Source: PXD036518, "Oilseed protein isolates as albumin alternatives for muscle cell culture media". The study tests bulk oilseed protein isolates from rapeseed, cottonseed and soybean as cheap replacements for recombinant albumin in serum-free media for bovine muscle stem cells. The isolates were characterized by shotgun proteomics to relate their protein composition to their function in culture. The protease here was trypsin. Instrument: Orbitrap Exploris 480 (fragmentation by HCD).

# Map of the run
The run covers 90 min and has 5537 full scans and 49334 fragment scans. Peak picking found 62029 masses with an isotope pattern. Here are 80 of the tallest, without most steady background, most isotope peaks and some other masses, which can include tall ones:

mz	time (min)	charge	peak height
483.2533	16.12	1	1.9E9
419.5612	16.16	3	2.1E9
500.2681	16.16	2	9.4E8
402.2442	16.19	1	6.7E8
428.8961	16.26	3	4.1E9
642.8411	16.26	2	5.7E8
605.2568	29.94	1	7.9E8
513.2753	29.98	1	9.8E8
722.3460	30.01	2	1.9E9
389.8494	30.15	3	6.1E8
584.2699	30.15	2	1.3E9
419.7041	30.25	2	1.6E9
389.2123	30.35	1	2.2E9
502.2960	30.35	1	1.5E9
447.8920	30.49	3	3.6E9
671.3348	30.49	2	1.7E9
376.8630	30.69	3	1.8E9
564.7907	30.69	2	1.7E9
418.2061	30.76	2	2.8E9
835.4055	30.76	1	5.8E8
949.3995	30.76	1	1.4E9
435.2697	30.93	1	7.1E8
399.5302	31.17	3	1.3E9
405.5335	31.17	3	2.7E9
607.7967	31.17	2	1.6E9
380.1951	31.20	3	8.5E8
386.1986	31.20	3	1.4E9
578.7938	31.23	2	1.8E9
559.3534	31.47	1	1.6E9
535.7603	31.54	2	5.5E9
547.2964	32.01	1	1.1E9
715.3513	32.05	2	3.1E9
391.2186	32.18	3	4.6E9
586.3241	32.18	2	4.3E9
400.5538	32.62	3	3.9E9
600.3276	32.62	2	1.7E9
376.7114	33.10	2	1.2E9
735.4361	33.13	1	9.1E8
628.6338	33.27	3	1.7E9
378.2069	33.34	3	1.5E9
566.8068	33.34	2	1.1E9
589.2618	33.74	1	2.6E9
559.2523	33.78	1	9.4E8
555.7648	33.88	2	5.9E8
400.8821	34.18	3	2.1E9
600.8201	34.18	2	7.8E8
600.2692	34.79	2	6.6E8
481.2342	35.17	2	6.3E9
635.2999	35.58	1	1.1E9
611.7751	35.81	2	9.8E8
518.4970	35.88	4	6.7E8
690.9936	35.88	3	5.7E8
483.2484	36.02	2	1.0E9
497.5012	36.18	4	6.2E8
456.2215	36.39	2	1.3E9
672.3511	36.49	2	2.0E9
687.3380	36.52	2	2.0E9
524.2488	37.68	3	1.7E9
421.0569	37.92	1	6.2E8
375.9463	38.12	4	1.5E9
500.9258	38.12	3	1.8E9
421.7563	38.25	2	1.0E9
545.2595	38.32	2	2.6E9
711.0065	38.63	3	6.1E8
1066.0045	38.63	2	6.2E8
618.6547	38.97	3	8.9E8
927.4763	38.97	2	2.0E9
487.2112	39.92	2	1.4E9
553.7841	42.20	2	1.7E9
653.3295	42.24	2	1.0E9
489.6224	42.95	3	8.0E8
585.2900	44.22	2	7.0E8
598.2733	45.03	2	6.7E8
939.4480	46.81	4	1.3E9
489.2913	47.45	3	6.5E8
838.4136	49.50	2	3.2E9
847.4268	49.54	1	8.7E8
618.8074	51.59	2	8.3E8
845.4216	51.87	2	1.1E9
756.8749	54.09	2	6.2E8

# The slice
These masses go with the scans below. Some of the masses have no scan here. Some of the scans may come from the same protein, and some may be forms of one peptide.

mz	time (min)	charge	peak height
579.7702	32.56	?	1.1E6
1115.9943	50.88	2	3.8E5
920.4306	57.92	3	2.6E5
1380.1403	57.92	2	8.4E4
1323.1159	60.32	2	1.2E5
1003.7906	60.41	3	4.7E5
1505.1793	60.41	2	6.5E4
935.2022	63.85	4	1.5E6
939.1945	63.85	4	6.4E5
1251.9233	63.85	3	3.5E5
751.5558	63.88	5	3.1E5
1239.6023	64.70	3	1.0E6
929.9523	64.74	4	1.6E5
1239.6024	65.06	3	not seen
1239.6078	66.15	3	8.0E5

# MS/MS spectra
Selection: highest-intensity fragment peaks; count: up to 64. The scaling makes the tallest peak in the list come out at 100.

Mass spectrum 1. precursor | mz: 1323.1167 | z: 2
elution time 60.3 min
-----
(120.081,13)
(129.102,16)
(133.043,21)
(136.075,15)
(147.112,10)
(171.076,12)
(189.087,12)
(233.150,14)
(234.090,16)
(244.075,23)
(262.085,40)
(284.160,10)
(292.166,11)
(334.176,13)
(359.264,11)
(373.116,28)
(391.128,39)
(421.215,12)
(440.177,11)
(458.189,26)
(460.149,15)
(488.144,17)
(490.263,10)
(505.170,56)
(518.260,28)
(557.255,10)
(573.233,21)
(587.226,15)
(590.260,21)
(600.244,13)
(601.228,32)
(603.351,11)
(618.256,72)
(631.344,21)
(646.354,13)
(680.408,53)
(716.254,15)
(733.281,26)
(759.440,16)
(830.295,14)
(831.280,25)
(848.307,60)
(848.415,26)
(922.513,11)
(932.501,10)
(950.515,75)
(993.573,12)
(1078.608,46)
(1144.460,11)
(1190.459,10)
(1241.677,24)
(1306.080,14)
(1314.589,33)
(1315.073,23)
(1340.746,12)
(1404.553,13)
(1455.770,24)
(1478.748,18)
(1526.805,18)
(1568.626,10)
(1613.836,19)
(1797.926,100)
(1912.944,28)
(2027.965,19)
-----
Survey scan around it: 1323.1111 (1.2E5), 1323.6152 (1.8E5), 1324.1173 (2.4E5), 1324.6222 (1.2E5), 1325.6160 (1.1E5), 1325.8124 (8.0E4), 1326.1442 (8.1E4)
Peptide: C[Carbamidomethyl]TENLDDPSSADVYKPSLGYISTL
Confidence: near certain
Source protein: Cruciferin CRU4 (CRU4, P33522)
Fragment annotation:
-----
(120.081,13) <n/a>
(129.102,16) <n/a>
(133.043,21) <a(1)>
(136.075,15) <immonium Y>
(147.112,10) <n/a>
(171.076,12) <int(ST-H2O)>
(189.087,12) <int(ST)>
(233.150,14) <y(2)>
(234.090,16) <a(2)>
(244.075,23) <b(2)-H2O>
(262.085,40) <b(2)>
(284.160,10) <n/a>
(292.166,11) <int(YK)>
(334.176,13) <int(LGY)>
(359.264,11) <n/a>
(373.116,28) <b(3)-H2O>
(391.128,39) <b(3)>
(421.215,12) <n/a>
(440.177,11) <n/a>
(458.189,26) <int(NLDD)>
(460.149,15) <n/a>
(488.144,17) <b(4)-NH3>
(490.263,10) <n/a>
(505.170,56) <b(4)>
(518.260,28) <int(PSLGY)>
(557.255,10) <int(PSSADV)>
(573.233,21) <n/a>
(587.226,15) <n/a>
(590.260,21) <a(5)>
(600.244,13) <b(5)-H2O>
(601.228,32) <b(5)-NH3>
(603.351,11) <n/a>
(618.256,72) <b(5)>
(631.344,21) <int(PSLGYI)>
(646.354,13) <n/a>
(680.408,53) <n/a>
(716.254,15) <b(6)-NH3>
(733.281,26) <b(6)>
(759.440,16) <n/a>
(830.295,14) <b(7)-H2O>
(831.280,25) <b(7)-NH3>
(848.307,60) <b(7)>
(848.415,26) <n/a>
(922.513,11) <n/a>
(932.501,10) <y(9)-H2O>
(950.515,75) <y(9)>
(993.573,12) <n/a>
(1078.608,46) <y(10)>
(1144.460,11) <n/a>
(1190.459,10) <b(11)>
(1241.677,24) <y(11)>
(1306.080,14) <n/a>
(1314.589,33) <prec-NH3²⁺>
(1315.073,23) <n/a>
(1340.746,12) <y(12)>
(1404.553,13) <b(13)>
(1455.770,24) <y(13)>
(1478.748,18) <n/a>
(1526.805,18) <y(14)>
(1568.626,10) <n/a>
(1613.836,19) <y(15)>
(1797.926,100) <y(17)>
(1912.944,28) <y(18)>
(2027.965,19) <y(19)>
-----

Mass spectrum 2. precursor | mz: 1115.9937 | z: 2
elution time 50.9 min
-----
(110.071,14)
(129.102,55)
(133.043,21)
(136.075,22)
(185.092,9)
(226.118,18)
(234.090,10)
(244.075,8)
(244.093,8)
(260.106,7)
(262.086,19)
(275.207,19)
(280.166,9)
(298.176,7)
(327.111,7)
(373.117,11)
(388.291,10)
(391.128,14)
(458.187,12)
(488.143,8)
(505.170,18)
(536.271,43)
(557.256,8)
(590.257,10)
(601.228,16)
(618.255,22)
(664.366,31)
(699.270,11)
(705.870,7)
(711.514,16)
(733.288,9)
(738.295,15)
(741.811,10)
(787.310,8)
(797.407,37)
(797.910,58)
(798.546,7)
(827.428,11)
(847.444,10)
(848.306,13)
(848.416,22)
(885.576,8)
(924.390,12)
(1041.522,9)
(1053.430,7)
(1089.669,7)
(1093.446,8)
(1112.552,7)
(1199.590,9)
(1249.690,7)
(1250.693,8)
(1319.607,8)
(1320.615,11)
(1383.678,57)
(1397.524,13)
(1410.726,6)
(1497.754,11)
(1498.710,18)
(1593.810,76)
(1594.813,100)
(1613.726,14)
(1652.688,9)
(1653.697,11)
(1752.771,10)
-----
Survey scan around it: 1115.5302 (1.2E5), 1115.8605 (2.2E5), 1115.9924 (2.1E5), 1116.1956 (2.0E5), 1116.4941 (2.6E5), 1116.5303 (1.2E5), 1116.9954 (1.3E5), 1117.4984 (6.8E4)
Compared with scan 1, the neutral mass is about 414.25 Da lighter. Recurring here: that scan's b(2), b(3), b(4), b(5), b(6) and b(7). Shifted by that mass: scan 1's y(9) to 536.271 (y(5) here), y(10) to 664.366 (y(6) here), y(11) to 827.428 (y(7) here), y(13) to 1041.522 (y(9) here), y(14) to 1112.552 (y(10) here).
Peptide: C[Carbamidomethyl]TENLDDPSSADVYKPSLGY
Confidence: near certain
Source protein: Cruciferin CRU4 (CRU4, P33522)
Fragment annotation:
-----
(110.071,14) <n/a>
(129.102,55) <n/a>
(133.043,21) <a(1)>
(136.075,22) <immonium Y>
(185.092,9) <n/a>
(226.118,18) <n/a>
(234.090,10) <a(2)>
(244.075,8) <b(2)-H2O>
(244.093,8) <n/a>
(260.106,7) <n/a>
(262.086,19) <b(2)>
(275.207,19) <n/a>
(280.166,9) <int(PSL-H2O)>
(298.176,7) <int(PSL)>
(327.111,7) <n/a>
(373.117,11) <b(3)-H2O>
(388.291,10) <n/a>
(391.128,14) <b(3)>
(458.187,12) <int(NLDD)>
(488.143,8) <b(4)-NH3>
(505.170,18) <b(4)>
(536.271,43) <y(5)>
(557.256,8) <int(PSSADV)>
(590.257,10) <a(5)>
(601.228,16) <b(5)-NH3>
(618.255,22) <b(5)>
(664.366,31) <y(6)>
(699.270,11) <n/a>
(705.870,7) <n/a>
(711.514,16) <n/a>
(733.288,9) <b(6)>
(738.295,15) <n/a>
(741.811,10) <n/a>
(787.310,8) <n/a>
(797.407,37) <n/a>
(797.910,58) <n/a>
(798.546,7) <n/a>
(827.428,11) <y(7)>
(847.444,10) <n/a>
(848.306,13) <b(7)>
(848.416,22) <n/a>
(885.576,8) <n/a>
(924.390,12) <n/a>
(1041.522,9) <y(9)>
(1053.430,7) <n/a>
(1089.669,7) <n/a>
(1093.446,8) <n/a>
(1112.552,7) <y(10)>
(1199.590,9) <y(11)>
(1249.690,7) <n/a>
(1250.693,8) <n/a>
(1319.607,8) <n/a>
(1320.615,11) <n/a>
(1383.678,57) <y(13)>
(1397.524,13) <n/a>
(1410.726,6) <n/a>
(1497.754,11) <n/a>
(1498.710,18) <y(14)>
(1593.810,76) <n/a>
(1594.813,100) <n/a>
(1613.726,14) <y(15)>
(1652.688,9) <n/a>
(1653.697,11) <n/a>
(1752.771,10) <n/a>
-----

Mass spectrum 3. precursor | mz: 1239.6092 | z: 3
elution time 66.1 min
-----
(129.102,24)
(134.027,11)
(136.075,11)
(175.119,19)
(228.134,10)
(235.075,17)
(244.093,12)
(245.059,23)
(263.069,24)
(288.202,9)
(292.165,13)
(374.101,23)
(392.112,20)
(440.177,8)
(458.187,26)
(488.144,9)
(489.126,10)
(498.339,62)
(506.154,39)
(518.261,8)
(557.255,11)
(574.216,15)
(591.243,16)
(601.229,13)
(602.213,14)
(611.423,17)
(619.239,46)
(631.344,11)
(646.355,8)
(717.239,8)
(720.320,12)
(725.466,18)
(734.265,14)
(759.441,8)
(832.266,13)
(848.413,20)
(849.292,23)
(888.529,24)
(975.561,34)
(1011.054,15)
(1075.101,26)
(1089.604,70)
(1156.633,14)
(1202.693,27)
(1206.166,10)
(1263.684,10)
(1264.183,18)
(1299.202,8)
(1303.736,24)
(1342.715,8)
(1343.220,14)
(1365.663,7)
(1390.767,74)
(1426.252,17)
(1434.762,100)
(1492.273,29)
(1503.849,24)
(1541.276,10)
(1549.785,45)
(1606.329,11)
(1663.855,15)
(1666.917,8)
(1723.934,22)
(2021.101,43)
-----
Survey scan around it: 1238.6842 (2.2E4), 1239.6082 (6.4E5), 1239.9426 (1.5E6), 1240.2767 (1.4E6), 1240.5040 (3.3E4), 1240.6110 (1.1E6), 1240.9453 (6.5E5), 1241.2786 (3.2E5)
Peptide: unassigned

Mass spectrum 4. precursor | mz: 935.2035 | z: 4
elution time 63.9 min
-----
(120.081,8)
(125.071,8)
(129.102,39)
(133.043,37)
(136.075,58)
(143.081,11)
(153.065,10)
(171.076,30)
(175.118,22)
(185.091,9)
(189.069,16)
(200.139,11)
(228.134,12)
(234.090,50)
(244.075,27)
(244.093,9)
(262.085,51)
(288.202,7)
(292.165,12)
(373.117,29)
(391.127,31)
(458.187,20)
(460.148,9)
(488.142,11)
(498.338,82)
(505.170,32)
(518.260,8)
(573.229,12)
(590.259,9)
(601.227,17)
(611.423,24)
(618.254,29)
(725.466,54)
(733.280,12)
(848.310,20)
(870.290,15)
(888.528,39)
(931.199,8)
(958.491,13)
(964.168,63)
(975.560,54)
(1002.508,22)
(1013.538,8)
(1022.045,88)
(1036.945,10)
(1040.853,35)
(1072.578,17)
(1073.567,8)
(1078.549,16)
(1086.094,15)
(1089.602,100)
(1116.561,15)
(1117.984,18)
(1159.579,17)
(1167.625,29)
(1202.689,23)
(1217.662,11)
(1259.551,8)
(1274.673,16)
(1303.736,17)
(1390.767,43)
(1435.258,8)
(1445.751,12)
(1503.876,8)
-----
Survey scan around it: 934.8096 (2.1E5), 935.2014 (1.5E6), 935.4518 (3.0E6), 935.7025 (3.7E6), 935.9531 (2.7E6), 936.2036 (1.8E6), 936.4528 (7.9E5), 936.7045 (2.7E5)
Peptide: no confident match

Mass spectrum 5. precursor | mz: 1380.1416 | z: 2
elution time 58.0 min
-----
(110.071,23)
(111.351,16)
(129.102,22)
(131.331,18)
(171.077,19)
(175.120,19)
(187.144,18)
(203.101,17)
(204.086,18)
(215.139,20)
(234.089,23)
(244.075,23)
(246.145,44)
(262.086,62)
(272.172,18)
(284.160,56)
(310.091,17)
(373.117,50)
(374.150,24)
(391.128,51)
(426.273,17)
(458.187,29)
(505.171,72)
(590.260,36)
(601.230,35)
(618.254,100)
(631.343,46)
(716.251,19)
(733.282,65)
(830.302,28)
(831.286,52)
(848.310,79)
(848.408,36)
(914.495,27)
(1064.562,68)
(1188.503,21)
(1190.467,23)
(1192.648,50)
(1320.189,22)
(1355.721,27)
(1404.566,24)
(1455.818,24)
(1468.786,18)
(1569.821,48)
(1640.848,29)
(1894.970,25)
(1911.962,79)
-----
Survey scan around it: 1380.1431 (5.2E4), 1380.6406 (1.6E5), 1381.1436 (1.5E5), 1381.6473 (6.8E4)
Against scan 1, this peptide measures about 114.05 Da heavier. The peaks in common include scan 1's b(2), b(3), b(4), b(5), b(6), b(7), b(11) and b(13). Shifted by that mass: scan 1's y(9) to 1064.562 (y(10) here), y(10) to 1192.648 (y(11) here), y(11) to 1355.721 (y(12) here), y(13) to 1569.821 (y(14) here), y(14) to 1640.848 (y(15) here).
Peptide: C[Carbamidomethyl]TENLDDPSSADVYKPSLGYISTLN
Confidence: near certain
Source protein: Cruciferin CRU4 (CRU4, P33522)
Fragment annotation:
-----
(110.071,23) <n/a>
(111.351,16) <n/a>
(129.102,22) <n/a>
(131.331,18) <n/a>
(171.077,19) <n/a>
(175.120,19) <n/a>
(187.144,18) <int(TL-CO)>
(203.101,17) <n/a>
(204.086,18) <n/a>
(215.139,20) <int(TL)>
(234.089,23) <a(2)>
(244.075,23) <b(2)-H2O>
(246.145,44) <y(2)>
(262.086,62) <b(2)>
(272.172,18) <n/a>
(284.160,56) <n/a>
(310.091,17) <n/a>
(373.117,50) <b(3)-H2O>
(374.150,24) <n/a>
(391.128,51) <b(3)>
(426.273,17) <int(KPSL)>
(458.187,29) <int(NLDD)>
(505.171,72) <b(4)>
(590.260,36) <a(5)>
(601.230,35) <b(5)-NH3>
(618.254,100) <b(5)>
(631.343,46) <int(PSLGYI)>
(716.251,19) <b(6)-NH3>
(733.282,65) <b(6)>
(830.302,28) <b(7)-H2O>
(831.286,52) <b(7)-NH3>
(848.310,79) <b(7)>
(848.408,36) <n/a>
(914.495,27) <n/a>
(1064.562,68) <y(10)>
(1188.503,21) <n/a>
(1190.467,23) <b(11)>
(1192.648,50) <y(11)>
(1320.189,22) <n/a>
(1355.721,27) <y(12)>
(1404.566,24) <b(13)>
(1455.818,24) <n/a>
(1468.786,18) <n/a>
(1569.821,48) <y(14)>
(1640.848,29) <y(15)>
(1894.970,25) <n/a>
(1911.962,79) <y(18)>
-----

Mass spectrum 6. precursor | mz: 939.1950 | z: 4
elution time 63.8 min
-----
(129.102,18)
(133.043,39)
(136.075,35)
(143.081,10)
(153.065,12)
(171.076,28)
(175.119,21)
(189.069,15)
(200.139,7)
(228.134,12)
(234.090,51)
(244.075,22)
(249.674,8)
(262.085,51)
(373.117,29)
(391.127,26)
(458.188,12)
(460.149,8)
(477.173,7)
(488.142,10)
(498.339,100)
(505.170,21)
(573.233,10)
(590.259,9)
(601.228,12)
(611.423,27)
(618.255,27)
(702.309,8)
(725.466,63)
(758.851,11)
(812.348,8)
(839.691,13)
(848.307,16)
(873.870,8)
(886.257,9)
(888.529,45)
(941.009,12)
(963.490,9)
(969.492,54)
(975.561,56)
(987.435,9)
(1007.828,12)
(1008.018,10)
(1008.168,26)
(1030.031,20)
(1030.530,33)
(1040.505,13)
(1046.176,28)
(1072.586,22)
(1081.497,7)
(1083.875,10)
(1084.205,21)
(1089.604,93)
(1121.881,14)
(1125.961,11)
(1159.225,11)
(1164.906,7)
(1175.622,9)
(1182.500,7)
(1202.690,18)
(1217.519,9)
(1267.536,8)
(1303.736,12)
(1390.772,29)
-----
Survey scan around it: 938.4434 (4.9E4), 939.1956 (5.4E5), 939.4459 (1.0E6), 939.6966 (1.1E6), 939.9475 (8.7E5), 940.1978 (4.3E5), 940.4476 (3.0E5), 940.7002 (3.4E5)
Peptide: unidentified

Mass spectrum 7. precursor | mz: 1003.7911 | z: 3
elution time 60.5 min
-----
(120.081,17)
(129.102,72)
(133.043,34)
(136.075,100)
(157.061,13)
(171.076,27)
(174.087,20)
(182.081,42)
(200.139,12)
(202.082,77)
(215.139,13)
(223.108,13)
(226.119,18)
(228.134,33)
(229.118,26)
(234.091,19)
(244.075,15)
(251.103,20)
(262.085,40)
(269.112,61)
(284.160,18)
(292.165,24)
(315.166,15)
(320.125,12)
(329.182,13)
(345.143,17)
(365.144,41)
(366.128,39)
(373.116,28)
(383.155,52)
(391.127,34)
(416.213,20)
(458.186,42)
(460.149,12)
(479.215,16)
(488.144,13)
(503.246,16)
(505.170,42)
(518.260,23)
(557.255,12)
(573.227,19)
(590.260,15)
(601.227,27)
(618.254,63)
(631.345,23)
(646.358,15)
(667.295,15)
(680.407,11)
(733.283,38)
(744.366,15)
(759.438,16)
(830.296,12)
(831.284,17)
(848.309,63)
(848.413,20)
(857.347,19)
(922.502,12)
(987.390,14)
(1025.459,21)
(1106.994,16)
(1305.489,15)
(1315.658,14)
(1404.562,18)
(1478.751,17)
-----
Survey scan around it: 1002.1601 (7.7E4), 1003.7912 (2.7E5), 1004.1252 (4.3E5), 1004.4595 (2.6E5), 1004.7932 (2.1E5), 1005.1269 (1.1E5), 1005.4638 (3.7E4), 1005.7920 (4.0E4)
Against scan 5, the neutral mass is about 250.08 Da heavier. Recurring here: scan 5's b(2), b(3), b(4), b(5), b(6), b(7) and b(13).
Peptide: C[Carbamidomethyl]TENLDDPSSADVYKPSLGYISTLNSY
Confidence: near certain
Source protein: Cruciferin CRU4 (CRU4, P33522)
Fragment annotation:
-----
(120.081,17) <n/a>
(129.102,72) <n/a>
(133.043,34) <a(1)>
(136.075,100) <immonium Y>
(157.061,13) <n/a>
(171.076,27) <n/a>
(174.087,20) <int(NS-CO)>
(182.081,42) <y(1)>
(200.139,12) <int(NL-CO)>
(202.082,77) <int(NS)>
(215.139,13) <int(TL)>
(223.108,13) <n/a>
(226.119,18) <n/a>
(228.134,33) <int(NL)>
(229.118,26) <int(LD)>
(234.091,19) <a(2)>
(244.075,15) <b(2)-H2O>
(251.103,20) <y(2)-H2O>
(262.085,40) <b(2)>
(269.112,61) <y(2)>
(284.160,18) <n/a>
(292.165,24) <int(YK)>
(315.166,15) <int(LNS)>
(320.125,12) <n/a>
(329.182,13) <int(TLN)>
(345.143,17) <int(TEN)>
(365.144,41) <y(3)-H2O>
(366.128,39) <y(3)-NH3>
(373.116,28) <b(3)-H2O>
(383.155,52) <y(3)>
(391.127,34) <b(3)>
(416.213,20) <int(STLN)>
(458.186,42) <int(NLDD)>
(460.149,12) <n/a>
(479.215,16) <y(4)-NH3>
(488.144,13) <b(4)-NH3>
(503.246,16) <n/a>
(505.170,42) <b(4)>
(518.260,23) <int(PSLGY)>
(557.255,12) <int(PSSADV)>
(573.227,19) <n/a>
(590.260,15) <a(5)>
(601.227,27) <b(5)-NH3>
(618.254,63) <b(5)>
(631.345,23) <int(PSLGYI)>
(646.358,15) <n/a>
(667.295,15) <y(6)-NH3>
(680.407,11) <n/a>
(733.283,38) <b(6)>
(744.366,15) <n/a>
(759.438,16) <n/a>
(830.296,12) <b(7)-H2O>
(831.284,17) <b(7)-NH3>
(848.309,63) <b(7)>
(848.413,20) <n/a>
(857.347,19) <n/a>
(922.502,12) <n/a>
(987.390,14) <n/a>
(1025.459,21) <b(19)²⁺>
(1106.994,16) <b(20)²⁺>
(1305.489,15) <b(12)>
(1315.658,14) <n/a>
(1404.562,18) <b(13)>
(1478.751,17) <n/a>
-----

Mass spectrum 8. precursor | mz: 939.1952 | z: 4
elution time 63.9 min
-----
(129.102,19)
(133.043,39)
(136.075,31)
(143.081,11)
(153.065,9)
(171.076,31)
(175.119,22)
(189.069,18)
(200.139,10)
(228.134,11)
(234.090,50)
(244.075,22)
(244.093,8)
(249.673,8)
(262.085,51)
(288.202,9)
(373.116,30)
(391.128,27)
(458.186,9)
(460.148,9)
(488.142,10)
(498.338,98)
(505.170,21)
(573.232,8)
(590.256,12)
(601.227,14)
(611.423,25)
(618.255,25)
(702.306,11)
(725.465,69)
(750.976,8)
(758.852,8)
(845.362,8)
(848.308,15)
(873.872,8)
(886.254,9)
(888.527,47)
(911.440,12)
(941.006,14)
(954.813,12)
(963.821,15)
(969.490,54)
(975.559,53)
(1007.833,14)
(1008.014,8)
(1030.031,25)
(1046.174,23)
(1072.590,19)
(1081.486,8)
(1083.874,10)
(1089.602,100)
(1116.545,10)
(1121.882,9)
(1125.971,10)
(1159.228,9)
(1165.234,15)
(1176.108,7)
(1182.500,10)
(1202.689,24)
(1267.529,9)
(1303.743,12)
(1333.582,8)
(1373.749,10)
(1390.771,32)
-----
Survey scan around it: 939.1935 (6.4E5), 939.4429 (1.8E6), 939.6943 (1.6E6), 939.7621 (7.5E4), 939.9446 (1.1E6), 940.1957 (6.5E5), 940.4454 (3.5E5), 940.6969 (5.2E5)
Compared with scan 7, this peptide measures about 744.40 Da heavier. The peaks in common include scan 7's b(2), b(3), b(4), b(5) and b(7).
Peptide: C[Carbamidomethyl]TENLDDPSSADVYKPSLGYISTLNSYNLPILR plus a calcium ion in place of two protons (+37.947 Da), site not determined
Confidence: very likely
Source protein: Cruciferin CRU4 (CRU4, P33522)
Fragment annotation:
-----
(129.102,19) <n/a>
(133.043,39) <a(1)>
(136.075,31) <immonium Y>
(143.081,11) <n/a>
(153.065,9) <n/a>
(171.076,31) <n/a>
(175.119,22) <y(1)>
(189.069,18) <n/a>
(200.139,10) <int(NL-CO)>
(228.134,11) <int(NL)>
(234.090,50) <a(2)>
(244.075,22) <b(2)-H2O>
(244.093,8) <int(EN)>
(249.673,8) <y(4)²⁺>
(262.085,51) <b(2)>
(288.202,9) <y(2)>
(373.116,30) <b(3)-H2O>
(391.128,27) <b(3)>
(458.186,9) <int(NLDD)>
(460.148,9) <n/a>
(488.142,10) <b(4)-NH3>
(498.338,98) <y(4)>
(505.170,21) <b(4)>
(573.232,8) <n/a>
(590.256,12) <a(5)>
(601.227,14) <b(5)-NH3>
(611.423,25) <y(5)>
(618.255,25) <b(5)>
(702.306,11) <n/a>
(725.465,69) <y(6)>
(750.976,8) <n/a>
(758.852,8) <n/a>
(845.362,8) <n/a>
(848.308,15) <b(7)>
(873.872,8) <n/a>
(886.254,9) <n/a>
(888.527,47) <y(7)>
(911.440,12) <n/a>
(941.006,14) <n/a>
(954.813,12) <n/a>
(963.821,15) <n/a>
(969.490,54) <y(26)³⁺>
(975.559,53) <y(8)>
(1007.833,14) <y(27)³⁺>
(1008.014,8) <n/a>
(1030.031,25) <n/a>
(1046.174,23) <y(28)³⁺>
(1072.590,19) <n/a>
(1081.486,8) <n/a>
(1083.874,10) <y(29)³⁺>
(1089.602,100) <y(9)>
(1116.545,10) <n/a>
(1121.882,9) <y(30)³⁺>
(1125.971,10) <n/a>
(1159.228,9) <n/a>
(1165.234,15) <n/a>
(1176.108,7) <n/a>
(1182.500,10) <b(21)²⁺>
(1202.689,24) <y(10)>
(1267.529,9) <b(23)-H2O²⁺>
(1303.743,12) <y(11)>
(1333.582,8) <n/a>
(1373.749,10) <y(12)-NH3>
(1390.771,32) <y(12)>
-----

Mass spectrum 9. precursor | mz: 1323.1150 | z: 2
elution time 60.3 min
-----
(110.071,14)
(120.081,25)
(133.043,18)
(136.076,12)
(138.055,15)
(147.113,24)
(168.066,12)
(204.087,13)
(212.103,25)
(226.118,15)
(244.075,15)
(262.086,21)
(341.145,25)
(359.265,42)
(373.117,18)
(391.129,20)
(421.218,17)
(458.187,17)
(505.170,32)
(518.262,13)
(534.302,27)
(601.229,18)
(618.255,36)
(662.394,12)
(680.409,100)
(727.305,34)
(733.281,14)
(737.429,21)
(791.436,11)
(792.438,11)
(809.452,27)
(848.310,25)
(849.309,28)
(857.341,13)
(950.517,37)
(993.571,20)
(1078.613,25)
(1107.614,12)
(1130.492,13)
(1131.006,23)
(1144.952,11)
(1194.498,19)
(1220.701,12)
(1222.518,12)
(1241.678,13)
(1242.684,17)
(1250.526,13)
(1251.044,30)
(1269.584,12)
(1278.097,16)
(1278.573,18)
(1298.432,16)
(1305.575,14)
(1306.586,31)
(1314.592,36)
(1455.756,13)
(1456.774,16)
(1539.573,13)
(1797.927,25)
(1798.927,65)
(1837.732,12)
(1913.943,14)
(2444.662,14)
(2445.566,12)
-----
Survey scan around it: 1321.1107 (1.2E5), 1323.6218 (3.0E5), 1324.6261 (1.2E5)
The same precursor as scan 1 and at about the same time. The peaks in common include scan 1's b(4), b(5), b(6), b(7), y(9), y(10), y(11) and y(17).
Peptide: C[Carbamidomethyl]TENLDDPSSADVYKPSLGYISTL
Confidence: very likely
Source protein: Cruciferin CRU4 (CRU4, P33522)
Fragment annotation:
-----
(110.071,14) <n/a>
(120.081,25) <n/a>
(133.043,18) <a(1)>
(136.076,12) <immonium Y>
(138.055,15) <n/a>
(147.113,24) <n/a>
(168.066,12) <n/a>
(204.087,13) <n/a>
(212.103,25) <n/a>
(226.118,15) <n/a>
(244.075,15) <b(2)-H2O>
(262.086,21) <b(2)>
(341.145,25) <n/a>
(359.265,42) <n/a>
(373.117,18) <b(3)-H2O>
(391.129,20) <b(3)>
(421.218,17) <n/a>
(458.187,17) <int(NLDD)>
(505.170,32) <b(4)>
(518.262,13) <int(PSLGY)>
(534.302,27) <n/a>
(601.229,18) <b(5)-NH3>
(618.255,36) <b(5)>
(662.394,12) <n/a>
(680.409,100) <n/a>
(727.305,34) <n/a>
(733.281,14) <b(6)>
(737.429,21) <n/a>
(791.436,11) <n/a>
(792.438,11) <n/a>
(809.452,27) <n/a>
(848.310,25) <b(7)>
(849.309,28) <n/a>
(857.341,13) <n/a>
(950.517,37) <y(9)>
(993.571,20) <n/a>
(1078.613,25) <y(10)>
(1107.614,12) <n/a>
(1130.492,13) <n/a>
(1131.006,23) <n/a>
(1144.952,11) <n/a>
(1194.498,19) <n/a>
(1220.701,12) <n/a>
(1222.518,12) <n/a>
(1241.678,13) <y(11)>
(1242.684,17) <y(11)+i>
(1250.526,13) <n/a>
(1251.044,30) <n/a>
(1269.584,12) <n/a>
(1278.097,16) <n/a>
(1278.573,18) <n/a>
(1298.432,16) <n/a>
(1305.575,14) <n/a>
(1306.586,31) <n/a>
(1314.592,36) <prec-NH3²⁺>
(1455.756,13) <n/a>
(1456.774,16) <n/a>
(1539.573,13) <n/a>
(1797.927,25) <y(17)>
(1798.927,65) <n/a>
(1837.732,12) <n/a>
(1913.943,14) <n/a>
(2444.662,14) <n/a>
(2445.566,12) <n/a>
-----

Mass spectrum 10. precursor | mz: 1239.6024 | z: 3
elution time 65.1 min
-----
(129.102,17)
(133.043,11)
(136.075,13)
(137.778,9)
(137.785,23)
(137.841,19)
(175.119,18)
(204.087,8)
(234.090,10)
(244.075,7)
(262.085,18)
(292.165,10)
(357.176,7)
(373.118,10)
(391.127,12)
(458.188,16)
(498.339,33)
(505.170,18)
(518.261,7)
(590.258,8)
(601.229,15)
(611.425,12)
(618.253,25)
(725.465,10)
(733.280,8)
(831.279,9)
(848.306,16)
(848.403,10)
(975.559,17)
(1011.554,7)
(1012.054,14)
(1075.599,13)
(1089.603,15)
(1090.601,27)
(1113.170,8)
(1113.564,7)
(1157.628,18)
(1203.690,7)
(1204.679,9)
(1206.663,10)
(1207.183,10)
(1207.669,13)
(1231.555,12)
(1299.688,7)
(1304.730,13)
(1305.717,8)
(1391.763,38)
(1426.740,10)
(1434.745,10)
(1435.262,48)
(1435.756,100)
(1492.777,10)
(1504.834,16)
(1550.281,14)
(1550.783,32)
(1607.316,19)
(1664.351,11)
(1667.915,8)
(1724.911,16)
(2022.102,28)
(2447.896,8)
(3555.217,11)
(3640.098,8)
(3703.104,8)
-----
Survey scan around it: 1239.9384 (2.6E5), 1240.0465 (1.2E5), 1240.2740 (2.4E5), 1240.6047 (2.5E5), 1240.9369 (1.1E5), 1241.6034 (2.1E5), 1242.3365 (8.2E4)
Relative to scan 8, this peptide measures about 36.97 Da lighter. Recurring here: that scan's b(4), b(5), b(7), y(1), y(4), y(5), y(6) and y(8).
Peptide: C[Carbamidomethyl]TENLDDPSSADVYKPSLGYISTLN[Deamidated]SYNLPILR
Confidence: very likely
Source protein: Cruciferin CRU4 (CRU4, P33522)
Fragment annotation:
-----
(129.102,17) <n/a>
(133.043,11) <a(1)>
(136.075,13) <immonium Y>
(137.778,9) <n/a>
(137.785,23) <n/a>
(137.841,19) <n/a>
(175.119,18) <y(1)>
(204.087,8) <n/a>
(234.090,10) <a(2)>
(244.075,7) <b(2)-H2O>
(262.085,18) <b(2)>
(292.165,10) <int(YK)>
(357.176,7) <int(ENL)>
(373.118,10) <b(3)-H2O>
(391.127,12) <b(3)>
(458.188,16) <int(NLDD)>
(498.339,33) <y(4)>
(505.170,18) <b(4)>
(518.261,7) <int(PSLGY)>
(590.258,8) <a(5)>
(601.229,15) <b(5)-NH3>
(611.425,12) <y(5)>
(618.253,25) <b(5)>
(725.465,10) <y(6)>
(733.280,8) <b(6)>
(831.279,9) <b(7)-NH3>
(848.306,16) <b(7)>
(848.403,10) <n/a>
(975.559,17) <y(8)>
(1011.554,7) <y(18)²⁺>
(1012.054,14) <y(18)²⁺+i>
(1075.599,13) <y(19)²⁺>
(1089.603,15) <n/a>
(1090.601,27) <y(9)>
(1113.170,8) <n/a>
(1113.564,7) <n/a>
(1157.628,18) <n/a>
(1203.690,7) <y(10)>
(1204.679,9) <n/a>
(1206.663,10) <y(21)²⁺>
(1207.183,10) <n/a>
(1207.669,13) <n/a>
(1231.555,12) <n/a>
(1299.688,7) <y(23)²⁺>
(1304.730,13) <y(11)>
(1305.717,8) <n/a>
(1391.763,38) <y(12)>
(1426.740,10) <y(26)-NH3²⁺>
(1434.745,10) <n/a>
(1435.262,48) <y(26)²⁺>
(1435.756,100) <y(26)²⁺+i>
(1492.777,10) <y(27)²⁺>
(1504.834,16) <y(13)>
(1550.281,14) <y(28)²⁺>
(1550.783,32) <y(28)²⁺+i>
(1607.316,19) <n/a>
(1664.351,11) <n/a>
(1667.915,8) <y(14)>
(1724.911,16) <y(15)>
(2022.102,28) <y(18)>
(2447.896,8) <n/a>
(3555.217,11) <n/a>
(3640.098,8) <n/a>
(3703.104,8) <n/a>
-----

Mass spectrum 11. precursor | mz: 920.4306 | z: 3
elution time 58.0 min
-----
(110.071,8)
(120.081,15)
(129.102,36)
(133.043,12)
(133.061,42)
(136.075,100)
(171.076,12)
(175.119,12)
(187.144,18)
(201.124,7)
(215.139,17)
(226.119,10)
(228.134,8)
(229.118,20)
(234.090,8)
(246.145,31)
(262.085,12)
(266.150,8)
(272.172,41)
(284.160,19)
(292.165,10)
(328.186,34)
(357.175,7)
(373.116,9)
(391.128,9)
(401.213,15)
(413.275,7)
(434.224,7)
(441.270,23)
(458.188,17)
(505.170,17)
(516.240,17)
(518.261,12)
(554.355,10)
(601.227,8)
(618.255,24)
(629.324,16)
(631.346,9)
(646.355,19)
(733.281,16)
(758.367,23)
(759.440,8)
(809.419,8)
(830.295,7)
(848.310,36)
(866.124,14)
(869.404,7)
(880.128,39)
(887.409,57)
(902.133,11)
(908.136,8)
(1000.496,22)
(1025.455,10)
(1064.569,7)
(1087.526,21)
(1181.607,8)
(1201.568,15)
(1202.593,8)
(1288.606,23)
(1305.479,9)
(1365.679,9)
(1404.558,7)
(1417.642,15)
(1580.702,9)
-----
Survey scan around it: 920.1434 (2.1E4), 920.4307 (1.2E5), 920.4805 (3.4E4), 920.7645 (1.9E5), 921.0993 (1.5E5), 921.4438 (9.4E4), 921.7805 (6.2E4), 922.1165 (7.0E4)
Same neutral mass as scan 5, at another charge and at about the same time. Recurring here: that scan's b(3), b(4), b(5), b(6), b(7), b(13), y(2) and y(10).
Peptide: C[Carbamidomethyl]TENLDDPSSADVYKPSLGYISTLN
Confidence: near certain
Source protein: Cruciferin CRU4 (CRU4, P33522)
Fragment annotation:
-----
(110.071,8) <n/a>
(120.081,15) <n/a>
(129.102,36) <n/a>
(133.043,12) <a(1)>
(133.061,42) <y(1)>
(136.075,100) <immonium Y>
(171.076,12) <n/a>
(175.119,12) <n/a>
(187.144,18) <n/a>
(201.124,7) <n/a>
(215.139,17) <n/a>
(226.119,10) <n/a>
(228.134,8) <y(2)-H2O>
(229.118,20) <y(2)-NH3>
(234.090,8) <a(2)>
(246.145,31) <y(2)>
(262.085,12) <b(2)>
(266.150,8) <n/a>
(272.172,41) <n/a>
(284.160,19) <n/a>
(292.165,10) <n/a>
(328.186,34) <n/a>
(357.175,7) <int(ENL)>
(373.116,9) <b(3)-H2O>
(391.128,9) <b(3)>
(401.213,15) <n/a>
(413.275,7) <n/a>
(434.224,7) <y(4)>
(441.270,23) <n/a>
(458.188,17) <int(NLDD)>
(505.170,17) <b(4)>
(516.240,17) <n/a>
(518.261,12) <int(PSLGY)>
(554.355,10) <n/a>
(601.227,8) <b(5)-NH3>
(618.255,24) <b(5)>
(629.324,16) <n/a>
(631.346,9) <int(PSLGYI)>
(646.355,19) <n/a>
(733.281,16) <b(6)>
(758.367,23) <n/a>
(759.440,8) <n/a>
(809.419,8) <n/a>
(830.295,7) <b(7)-H2O>
(848.310,36) <b(7)>
(866.124,14) <n/a>
(869.404,7) <n/a>
(880.128,39) <n/a>
(887.409,57) <n/a>
(902.133,11) <n/a>
(908.136,8) <n/a>
(1000.496,22) <n/a>
(1025.455,10) <b(19)²⁺>
(1064.569,7) <y(10)>
(1087.526,21) <n/a>
(1181.607,8) <n/a>
(1201.568,15) <n/a>
(1202.593,8) <n/a>
(1288.606,23) <n/a>
(1305.479,9) <b(12)>
(1365.679,9) <n/a>
(1404.558,7) <b(13)>
(1417.642,15) <n/a>
(1580.702,9) <n/a>
-----

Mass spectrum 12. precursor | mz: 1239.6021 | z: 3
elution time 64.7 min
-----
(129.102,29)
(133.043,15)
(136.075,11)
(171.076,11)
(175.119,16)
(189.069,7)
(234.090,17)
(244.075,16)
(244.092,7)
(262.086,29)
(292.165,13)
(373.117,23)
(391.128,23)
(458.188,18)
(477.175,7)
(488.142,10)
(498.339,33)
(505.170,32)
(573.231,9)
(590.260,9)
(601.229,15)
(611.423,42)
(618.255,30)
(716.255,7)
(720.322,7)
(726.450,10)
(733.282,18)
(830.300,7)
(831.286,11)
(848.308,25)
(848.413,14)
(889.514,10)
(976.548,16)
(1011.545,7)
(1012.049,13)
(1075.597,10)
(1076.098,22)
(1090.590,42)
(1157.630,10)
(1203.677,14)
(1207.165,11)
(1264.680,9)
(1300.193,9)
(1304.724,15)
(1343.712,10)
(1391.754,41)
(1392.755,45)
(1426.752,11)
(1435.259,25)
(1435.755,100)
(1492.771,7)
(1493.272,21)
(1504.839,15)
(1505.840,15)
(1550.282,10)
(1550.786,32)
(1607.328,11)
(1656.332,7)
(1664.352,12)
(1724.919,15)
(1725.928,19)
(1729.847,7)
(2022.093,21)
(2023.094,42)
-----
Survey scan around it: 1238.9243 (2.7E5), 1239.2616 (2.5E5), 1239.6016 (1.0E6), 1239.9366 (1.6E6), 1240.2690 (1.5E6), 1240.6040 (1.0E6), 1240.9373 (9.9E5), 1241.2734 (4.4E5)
Same precursor as scan 10 and at about the same time. A modification may sit on another residue here, which would move the fragments between the two sites. Recurring here: scan 10's y(13), y(15), y(18), y(18)²⁺, y(19)²⁺, y(26)²⁺, y(27)²⁺ and y(28)²⁺.
Peptide: C[Carbamidomethyl]TENLDDPSSADVYKPSLGYISTLNSYN[Deamidated]LPILR
Confidence: near certain
Source protein: Cruciferin CRU4 (CRU4, P33522)
Fragment annotation:
-----
(129.102,29) <n/a>
(133.043,15) <a(1)>
(136.075,11) <immonium Y>
(171.076,11) <n/a>
(175.119,16) <y(1)>
(189.069,7) <n/a>
(234.090,17) <a(2)>
(244.075,16) <b(2)-H2O>
(244.092,7) <int(EN)>
(262.086,29) <b(2)>
(292.165,13) <int(YK)>
(373.117,23) <b(3)-H2O>
(391.128,23) <b(3)>
(458.188,18) <int(NLDD)>
(477.175,7) <a(4)>
(488.142,10) <b(4)-NH3>
(498.339,33) <y(4)>
(505.170,32) <b(4)>
(573.231,9) <n/a>
(590.260,9) <a(5)>
(601.229,15) <b(5)-NH3>
(611.423,42) <y(5)>
(618.255,30) <b(5)>
(716.255,7) <b(6)-NH3>
(720.322,7) <n/a>
(726.450,10) <y(6)>
(733.282,18) <b(6)>
(830.300,7) <b(7)-H2O>
(831.286,11) <b(7)-NH3>
(848.308,25) <b(7)>
(848.413,14) <n/a>
(889.514,10) <y(7)>
(976.548,16) <y(8)>
(1011.545,7) <y(18)²⁺>
(1012.049,13) <y(18)²⁺+i>
(1075.597,10) <y(19)²⁺>
(1076.098,22) <y(19)²⁺+i>
(1090.590,42) <y(9)>
(1157.630,10) <n/a>
(1203.677,14) <y(10)>
(1207.165,11) <n/a>
(1264.680,9) <n/a>
(1300.193,9) <n/a>
(1304.724,15) <y(11)>
(1343.712,10) <n/a>
(1391.754,41) <y(12)>
(1392.755,45) <y(12)+i>
(1426.752,11) <n/a>
(1435.259,25) <y(26)²⁺>
(1435.755,100) <n/a>
(1492.771,7) <y(27)²⁺>
(1493.272,21) <y(27)²⁺+i>
(1504.839,15) <y(13)>
(1505.840,15) <y(13)+i>
(1550.282,10) <y(28)²⁺>
(1550.786,32) <y(28)²⁺+i>
(1607.328,11) <n/a>
(1656.332,7) <n/a>
(1664.352,12) <n/a>
(1724.919,15) <y(15)>
(1725.928,19) <y(15)+i>
(1729.847,7) <n/a>
(2022.093,21) <y(18)>
(2023.094,42) <y(18)+i>
-----

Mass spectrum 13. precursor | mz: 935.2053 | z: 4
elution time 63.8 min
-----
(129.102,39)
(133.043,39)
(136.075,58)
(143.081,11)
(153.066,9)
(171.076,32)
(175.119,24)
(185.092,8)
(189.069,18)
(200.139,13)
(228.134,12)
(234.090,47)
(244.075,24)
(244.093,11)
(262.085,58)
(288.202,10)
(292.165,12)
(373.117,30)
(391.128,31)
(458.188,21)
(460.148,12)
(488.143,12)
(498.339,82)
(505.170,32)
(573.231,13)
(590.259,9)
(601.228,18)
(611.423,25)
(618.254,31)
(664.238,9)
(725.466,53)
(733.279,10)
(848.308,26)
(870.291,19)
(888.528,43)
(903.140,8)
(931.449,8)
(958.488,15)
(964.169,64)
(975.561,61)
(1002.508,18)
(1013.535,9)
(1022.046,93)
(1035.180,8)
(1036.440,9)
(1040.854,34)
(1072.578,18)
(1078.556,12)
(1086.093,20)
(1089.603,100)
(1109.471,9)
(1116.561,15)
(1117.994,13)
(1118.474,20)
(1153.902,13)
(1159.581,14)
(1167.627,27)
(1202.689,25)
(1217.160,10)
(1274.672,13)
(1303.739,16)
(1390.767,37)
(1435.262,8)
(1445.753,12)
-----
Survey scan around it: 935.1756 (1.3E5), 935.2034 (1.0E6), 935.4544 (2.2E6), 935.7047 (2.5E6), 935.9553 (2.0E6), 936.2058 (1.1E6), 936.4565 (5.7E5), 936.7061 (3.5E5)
Peptide: no confident match

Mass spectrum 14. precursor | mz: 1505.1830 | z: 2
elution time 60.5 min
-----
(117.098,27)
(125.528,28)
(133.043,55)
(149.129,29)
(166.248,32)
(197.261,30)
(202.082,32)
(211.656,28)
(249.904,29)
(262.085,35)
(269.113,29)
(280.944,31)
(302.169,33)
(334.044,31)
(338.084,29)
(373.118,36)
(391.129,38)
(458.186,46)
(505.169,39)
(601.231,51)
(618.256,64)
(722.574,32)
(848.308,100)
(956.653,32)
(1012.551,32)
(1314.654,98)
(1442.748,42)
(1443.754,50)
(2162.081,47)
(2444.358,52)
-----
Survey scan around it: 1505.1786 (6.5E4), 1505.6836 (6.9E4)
Same neutral mass as scan 7, at another charge and at about the same time. The peaks in common include scan 7's b(2), b(3), b(4), b(5), b(7) and y(2).
Peptide: C[Carbamidomethyl]TENLDDPSSADVYKPSLGYISTLNSY
Confidence: very likely
Source protein: Cruciferin CRU4 (CRU4, P33522)
Fragment annotation:
-----
(117.098,27) <n/a>
(125.528,28) <n/a>
(133.043,55) <a(1)>
(149.129,29) <n/a>
(166.248,32) <n/a>
(197.261,30) <n/a>
(202.082,32) <int(NS)>
(211.656,28) <n/a>
(249.904,29) <n/a>
(262.085,35) <b(2)>
(269.113,29) <y(2)>
(280.944,31) <n/a>
(302.169,33) <int(IST)>
(334.044,31) <n/a>
(338.084,29) <n/a>
(373.118,36) <b(3)-H2O>
(391.129,38) <b(3)>
(458.186,46) <int(NLDD)>
(505.169,39) <b(4)>
(601.231,51) <b(5)-NH3>
(618.256,64) <b(5)>
(722.574,32) <n/a>
(848.308,100) <b(7)>
(956.653,32) <n/a>
(1012.551,32) <n/a>
(1314.654,98) <y(12)>
(1442.748,42) <y(13)>
(1443.754,50) <y(13)+i>
(2162.081,47) <y(20)>
(2444.358,52) <n/a>
-----

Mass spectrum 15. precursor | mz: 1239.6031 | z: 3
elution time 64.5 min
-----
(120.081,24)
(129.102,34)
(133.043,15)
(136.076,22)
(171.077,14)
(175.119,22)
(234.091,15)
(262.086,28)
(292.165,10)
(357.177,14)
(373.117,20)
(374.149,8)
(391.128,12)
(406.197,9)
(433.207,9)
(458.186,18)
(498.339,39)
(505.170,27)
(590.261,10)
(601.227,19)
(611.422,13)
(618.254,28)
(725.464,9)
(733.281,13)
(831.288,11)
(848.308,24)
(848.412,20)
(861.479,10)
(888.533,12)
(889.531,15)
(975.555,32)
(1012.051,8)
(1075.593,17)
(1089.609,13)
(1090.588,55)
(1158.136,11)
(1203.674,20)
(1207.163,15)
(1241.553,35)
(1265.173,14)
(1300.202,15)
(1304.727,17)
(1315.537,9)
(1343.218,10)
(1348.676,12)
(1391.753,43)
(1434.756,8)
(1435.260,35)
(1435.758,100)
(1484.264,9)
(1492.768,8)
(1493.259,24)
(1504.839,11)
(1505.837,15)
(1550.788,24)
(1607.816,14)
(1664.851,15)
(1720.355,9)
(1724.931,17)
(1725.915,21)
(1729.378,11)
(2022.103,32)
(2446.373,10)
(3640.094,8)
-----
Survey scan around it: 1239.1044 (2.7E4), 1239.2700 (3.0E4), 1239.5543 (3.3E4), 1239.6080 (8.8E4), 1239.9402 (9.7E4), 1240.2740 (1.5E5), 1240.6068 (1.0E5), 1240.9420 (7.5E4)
The same precursor as scan 10. Recurring here: scan 10's y(11), y(12), y(13), y(15), y(18), y(19)²⁺, y(26)²⁺ and y(27)²⁺.
Peptide: C[Carbamidomethyl]TENLDDPSSADVYKPSLGYISTLN[Deamidated]SYNLPILR
Confidence: near certain
Source protein: Cruciferin CRU4 (CRU4, P33522)
Fragment annotation:
-----
(120.081,24) <n/a>
(129.102,34) <n/a>
(133.043,15) <a(1)>
(136.076,22) <immonium Y>
(171.077,14) <n/a>
(175.119,22) <y(1)>
(234.091,15) <a(2)>
(262.086,28) <b(2)>
(292.165,10) <int(YK)>
(357.177,14) <int(ENL)>
(373.117,20) <b(3)-H2O>
(374.149,8) <n/a>
(391.128,12) <b(3)>
(406.197,9) <n/a>
(433.207,9) <n/a>
(458.186,18) <int(NLDD)>
(498.339,39) <y(4)>
(505.170,27) <b(4)>
(590.261,10) <a(5)>
(601.227,19) <b(5)-NH3>
(611.422,13) <y(5)>
(618.254,28) <b(5)>
(725.464,9) <y(6)>
(733.281,13) <b(6)>
(831.288,11) <b(7)-NH3>
(848.308,24) <b(7)>
(848.412,20) <n/a>
(861.479,10) <n/a>
(888.533,12) <y(7)>
(889.531,15) <n/a>
(975.555,32) <y(8)>
(1012.051,8) <n/a>
(1075.593,17) <y(19)²⁺>
(1089.609,13) <n/a>
(1090.588,55) <y(9)>
(1158.136,11) <n/a>
(1203.674,20) <y(10)>
(1207.163,15) <n/a>
(1241.553,35) <n/a>
(1265.173,14) <n/a>
(1300.202,15) <n/a>
(1304.727,17) <y(11)>
(1315.537,9) <n/a>
(1343.218,10) <y(24)²⁺>
(1348.676,12) <n/a>
(1391.753,43) <y(12)>
(1434.756,8) <n/a>
(1435.260,35) <y(26)²⁺>
(1435.758,100) <y(26)²⁺+i>
(1484.264,9) <y(27)-NH3²⁺>
(1492.768,8) <y(27)²⁺>
(1493.259,24) <y(27)²⁺+i>
(1504.839,11) <y(13)>
(1505.837,15) <y(13)+i>
(1550.788,24) <n/a>
(1607.816,14) <n/a>
(1664.851,15) <n/a>
(1720.355,9) <n/a>
(1724.931,17) <y(15)>
(1725.915,21) <n/a>
(1729.378,11) <n/a>
(2022.103,32) <y(18)>
(2446.373,10) <n/a>
(3640.094,8) <n/a>
-----

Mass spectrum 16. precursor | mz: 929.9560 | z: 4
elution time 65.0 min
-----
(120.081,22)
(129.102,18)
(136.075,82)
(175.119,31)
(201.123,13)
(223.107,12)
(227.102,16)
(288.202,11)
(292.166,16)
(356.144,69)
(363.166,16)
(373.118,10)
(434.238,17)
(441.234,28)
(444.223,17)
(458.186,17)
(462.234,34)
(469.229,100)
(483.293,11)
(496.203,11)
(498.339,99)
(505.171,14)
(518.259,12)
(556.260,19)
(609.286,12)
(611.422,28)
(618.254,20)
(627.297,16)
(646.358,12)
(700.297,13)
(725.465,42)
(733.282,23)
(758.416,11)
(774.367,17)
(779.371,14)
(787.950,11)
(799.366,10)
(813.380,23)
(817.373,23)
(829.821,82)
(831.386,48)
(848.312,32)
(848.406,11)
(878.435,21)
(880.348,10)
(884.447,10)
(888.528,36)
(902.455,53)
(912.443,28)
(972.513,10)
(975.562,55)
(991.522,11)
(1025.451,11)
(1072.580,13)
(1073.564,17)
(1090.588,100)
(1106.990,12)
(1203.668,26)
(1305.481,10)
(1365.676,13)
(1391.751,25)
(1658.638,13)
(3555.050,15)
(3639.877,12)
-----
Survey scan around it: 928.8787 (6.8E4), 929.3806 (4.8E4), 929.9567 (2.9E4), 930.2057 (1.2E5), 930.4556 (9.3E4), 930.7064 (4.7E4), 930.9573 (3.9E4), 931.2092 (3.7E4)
The same neutral mass as scan 15, in a different charge state and at about the same time. Shared peaks include that scan's y(4), y(5), y(6), y(7), y(8), y(9), y(10) and y(12).
Peptide: C[Carbamidomethyl]TENLDDPSSADVYKPSLGYISTLN[Deamidated]SYNLPILR
Confidence: near certain
Source protein: Cruciferin CRU4 (CRU4, P33522)
Fragment annotation:
-----
(120.081,22) <n/a>
(129.102,18) <n/a>
(136.075,82) <immonium Y>
(175.119,31) <y(1)>
(201.123,13) <int(SL)>
(223.107,12) <n/a>
(227.102,16) <n/a>
(288.202,11) <y(2)>
(292.166,16) <int(YK)>
(356.144,69) <n/a>
(363.166,16) <n/a>
(373.118,10) <b(3)-H2O>
(434.238,17) <n/a>
(441.234,28) <n/a>
(444.223,17) <n/a>
(458.186,17) <int(NLDD)>
(462.234,34) <n/a>
(469.229,100) <n/a>
(483.293,11) <n/a>
(496.203,11) <n/a>
(498.339,99) <y(4)>
(505.171,14) <b(4)>
(518.259,12) <int(PSLGY)>
(556.260,19) <n/a>
(609.286,12) <n/a>
(611.422,28) <y(5)>
(618.254,20) <b(5)>
(627.297,16) <n/a>
(646.358,12) <n/a>
(700.297,13) <n/a>
(725.465,42) <y(6)>
(733.282,23) <b(6)>
(758.416,11) <n/a>
(774.367,17) <n/a>
(779.371,14) <n/a>
(787.950,11) <n/a>
(799.366,10) <n/a>
(813.380,23) <n/a>
(817.373,23) <n/a>
(829.821,82) <n/a>
(831.386,48) <n/a>
(848.312,32) <b(7)>
(848.406,11) <n/a>
(878.435,21) <n/a>
(880.348,10) <n/a>
(884.447,10) <n/a>
(888.528,36) <y(7)>
(902.455,53) <n/a>
(912.443,28) <n/a>
(972.513,10) <n/a>
(975.562,55) <y(8)>
(991.522,11) <n/a>
(1025.451,11) <b(19)²⁺>
(1072.580,13) <y(9)-H2O>
(1073.564,17) <y(9)-NH3>
(1090.588,100) <y(9)>
(1106.990,12) <b(20)²⁺>
(1203.668,26) <y(10)>
(1305.481,10) <b(12)>
(1365.676,13) <n/a>
(1391.751,25) <y(12)>
(1658.638,13) <n/a>
(3555.050,15) <n/a>
(3639.877,12) <n/a>
-----

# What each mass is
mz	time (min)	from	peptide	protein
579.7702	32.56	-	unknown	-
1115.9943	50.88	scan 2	C[Carbamidomethyl]TENLDDPSSADVYKPSLGY	CRU4
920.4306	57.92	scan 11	C[Carbamidomethyl]TENLDDPSSADVYKPSLGYISTLN	CRU4
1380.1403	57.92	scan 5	C[Carbamidomethyl]TENLDDPSSADVYKPSLGYISTLN	CRU4
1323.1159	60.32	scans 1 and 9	C[Carbamidomethyl]TENLDDPSSADVYKPSLGYISTL	CRU4
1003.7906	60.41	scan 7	C[Carbamidomethyl]TENLDDPSSADVYKPSLGYISTLNSY	CRU4
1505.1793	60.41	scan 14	C[Carbamidomethyl]TENLDDPSSADVYKPSLGYISTLNSY	CRU4
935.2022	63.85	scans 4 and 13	unknown	-
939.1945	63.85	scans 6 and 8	C[Carbamidomethyl]TENLDDPSSADVYKPSLGYISTLNSYNLPILR with a calcium ion in place of two protons (+37.947 Da) (unlocalised)	CRU4
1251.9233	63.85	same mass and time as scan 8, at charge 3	C[Carbamidomethyl]TENLDDPSSADVYKPSLGYISTLNSYNLPILR + a calcium ion in place of two protons (+37.947 Da) (site open)	CRU4
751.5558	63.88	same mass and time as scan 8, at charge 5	C[Carbamidomethyl]TENLDDPSSADVYKPSLGYISTLNSYNLPILR + a calcium ion in place of two protons (+37.947 Da) (site open)	CRU4
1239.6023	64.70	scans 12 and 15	C[Carbamidomethyl]TENLDDPSSADVYKPSLGYISTLNSYN[Deamidated]LPILR	CRU4
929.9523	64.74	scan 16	C[Carbamidomethyl]TENLDDPSSADVYKPSLGYISTLN[Deamidated]SYNLPILR	CRU4
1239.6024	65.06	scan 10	C[Carbamidomethyl]TENLDDPSSADVYKPSLGYISTLN[Deamidated]SYNLPILR	CRU4
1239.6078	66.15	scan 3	unknown	-

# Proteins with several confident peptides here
- Scans 1, 2, 5, 7, 8, 9, 10, 11, 12, 14, 15 and 16: 5 peptides of Cruciferin CRU4 (CRU4, P33522). These scans cover residues 287-319 of its 465 residues.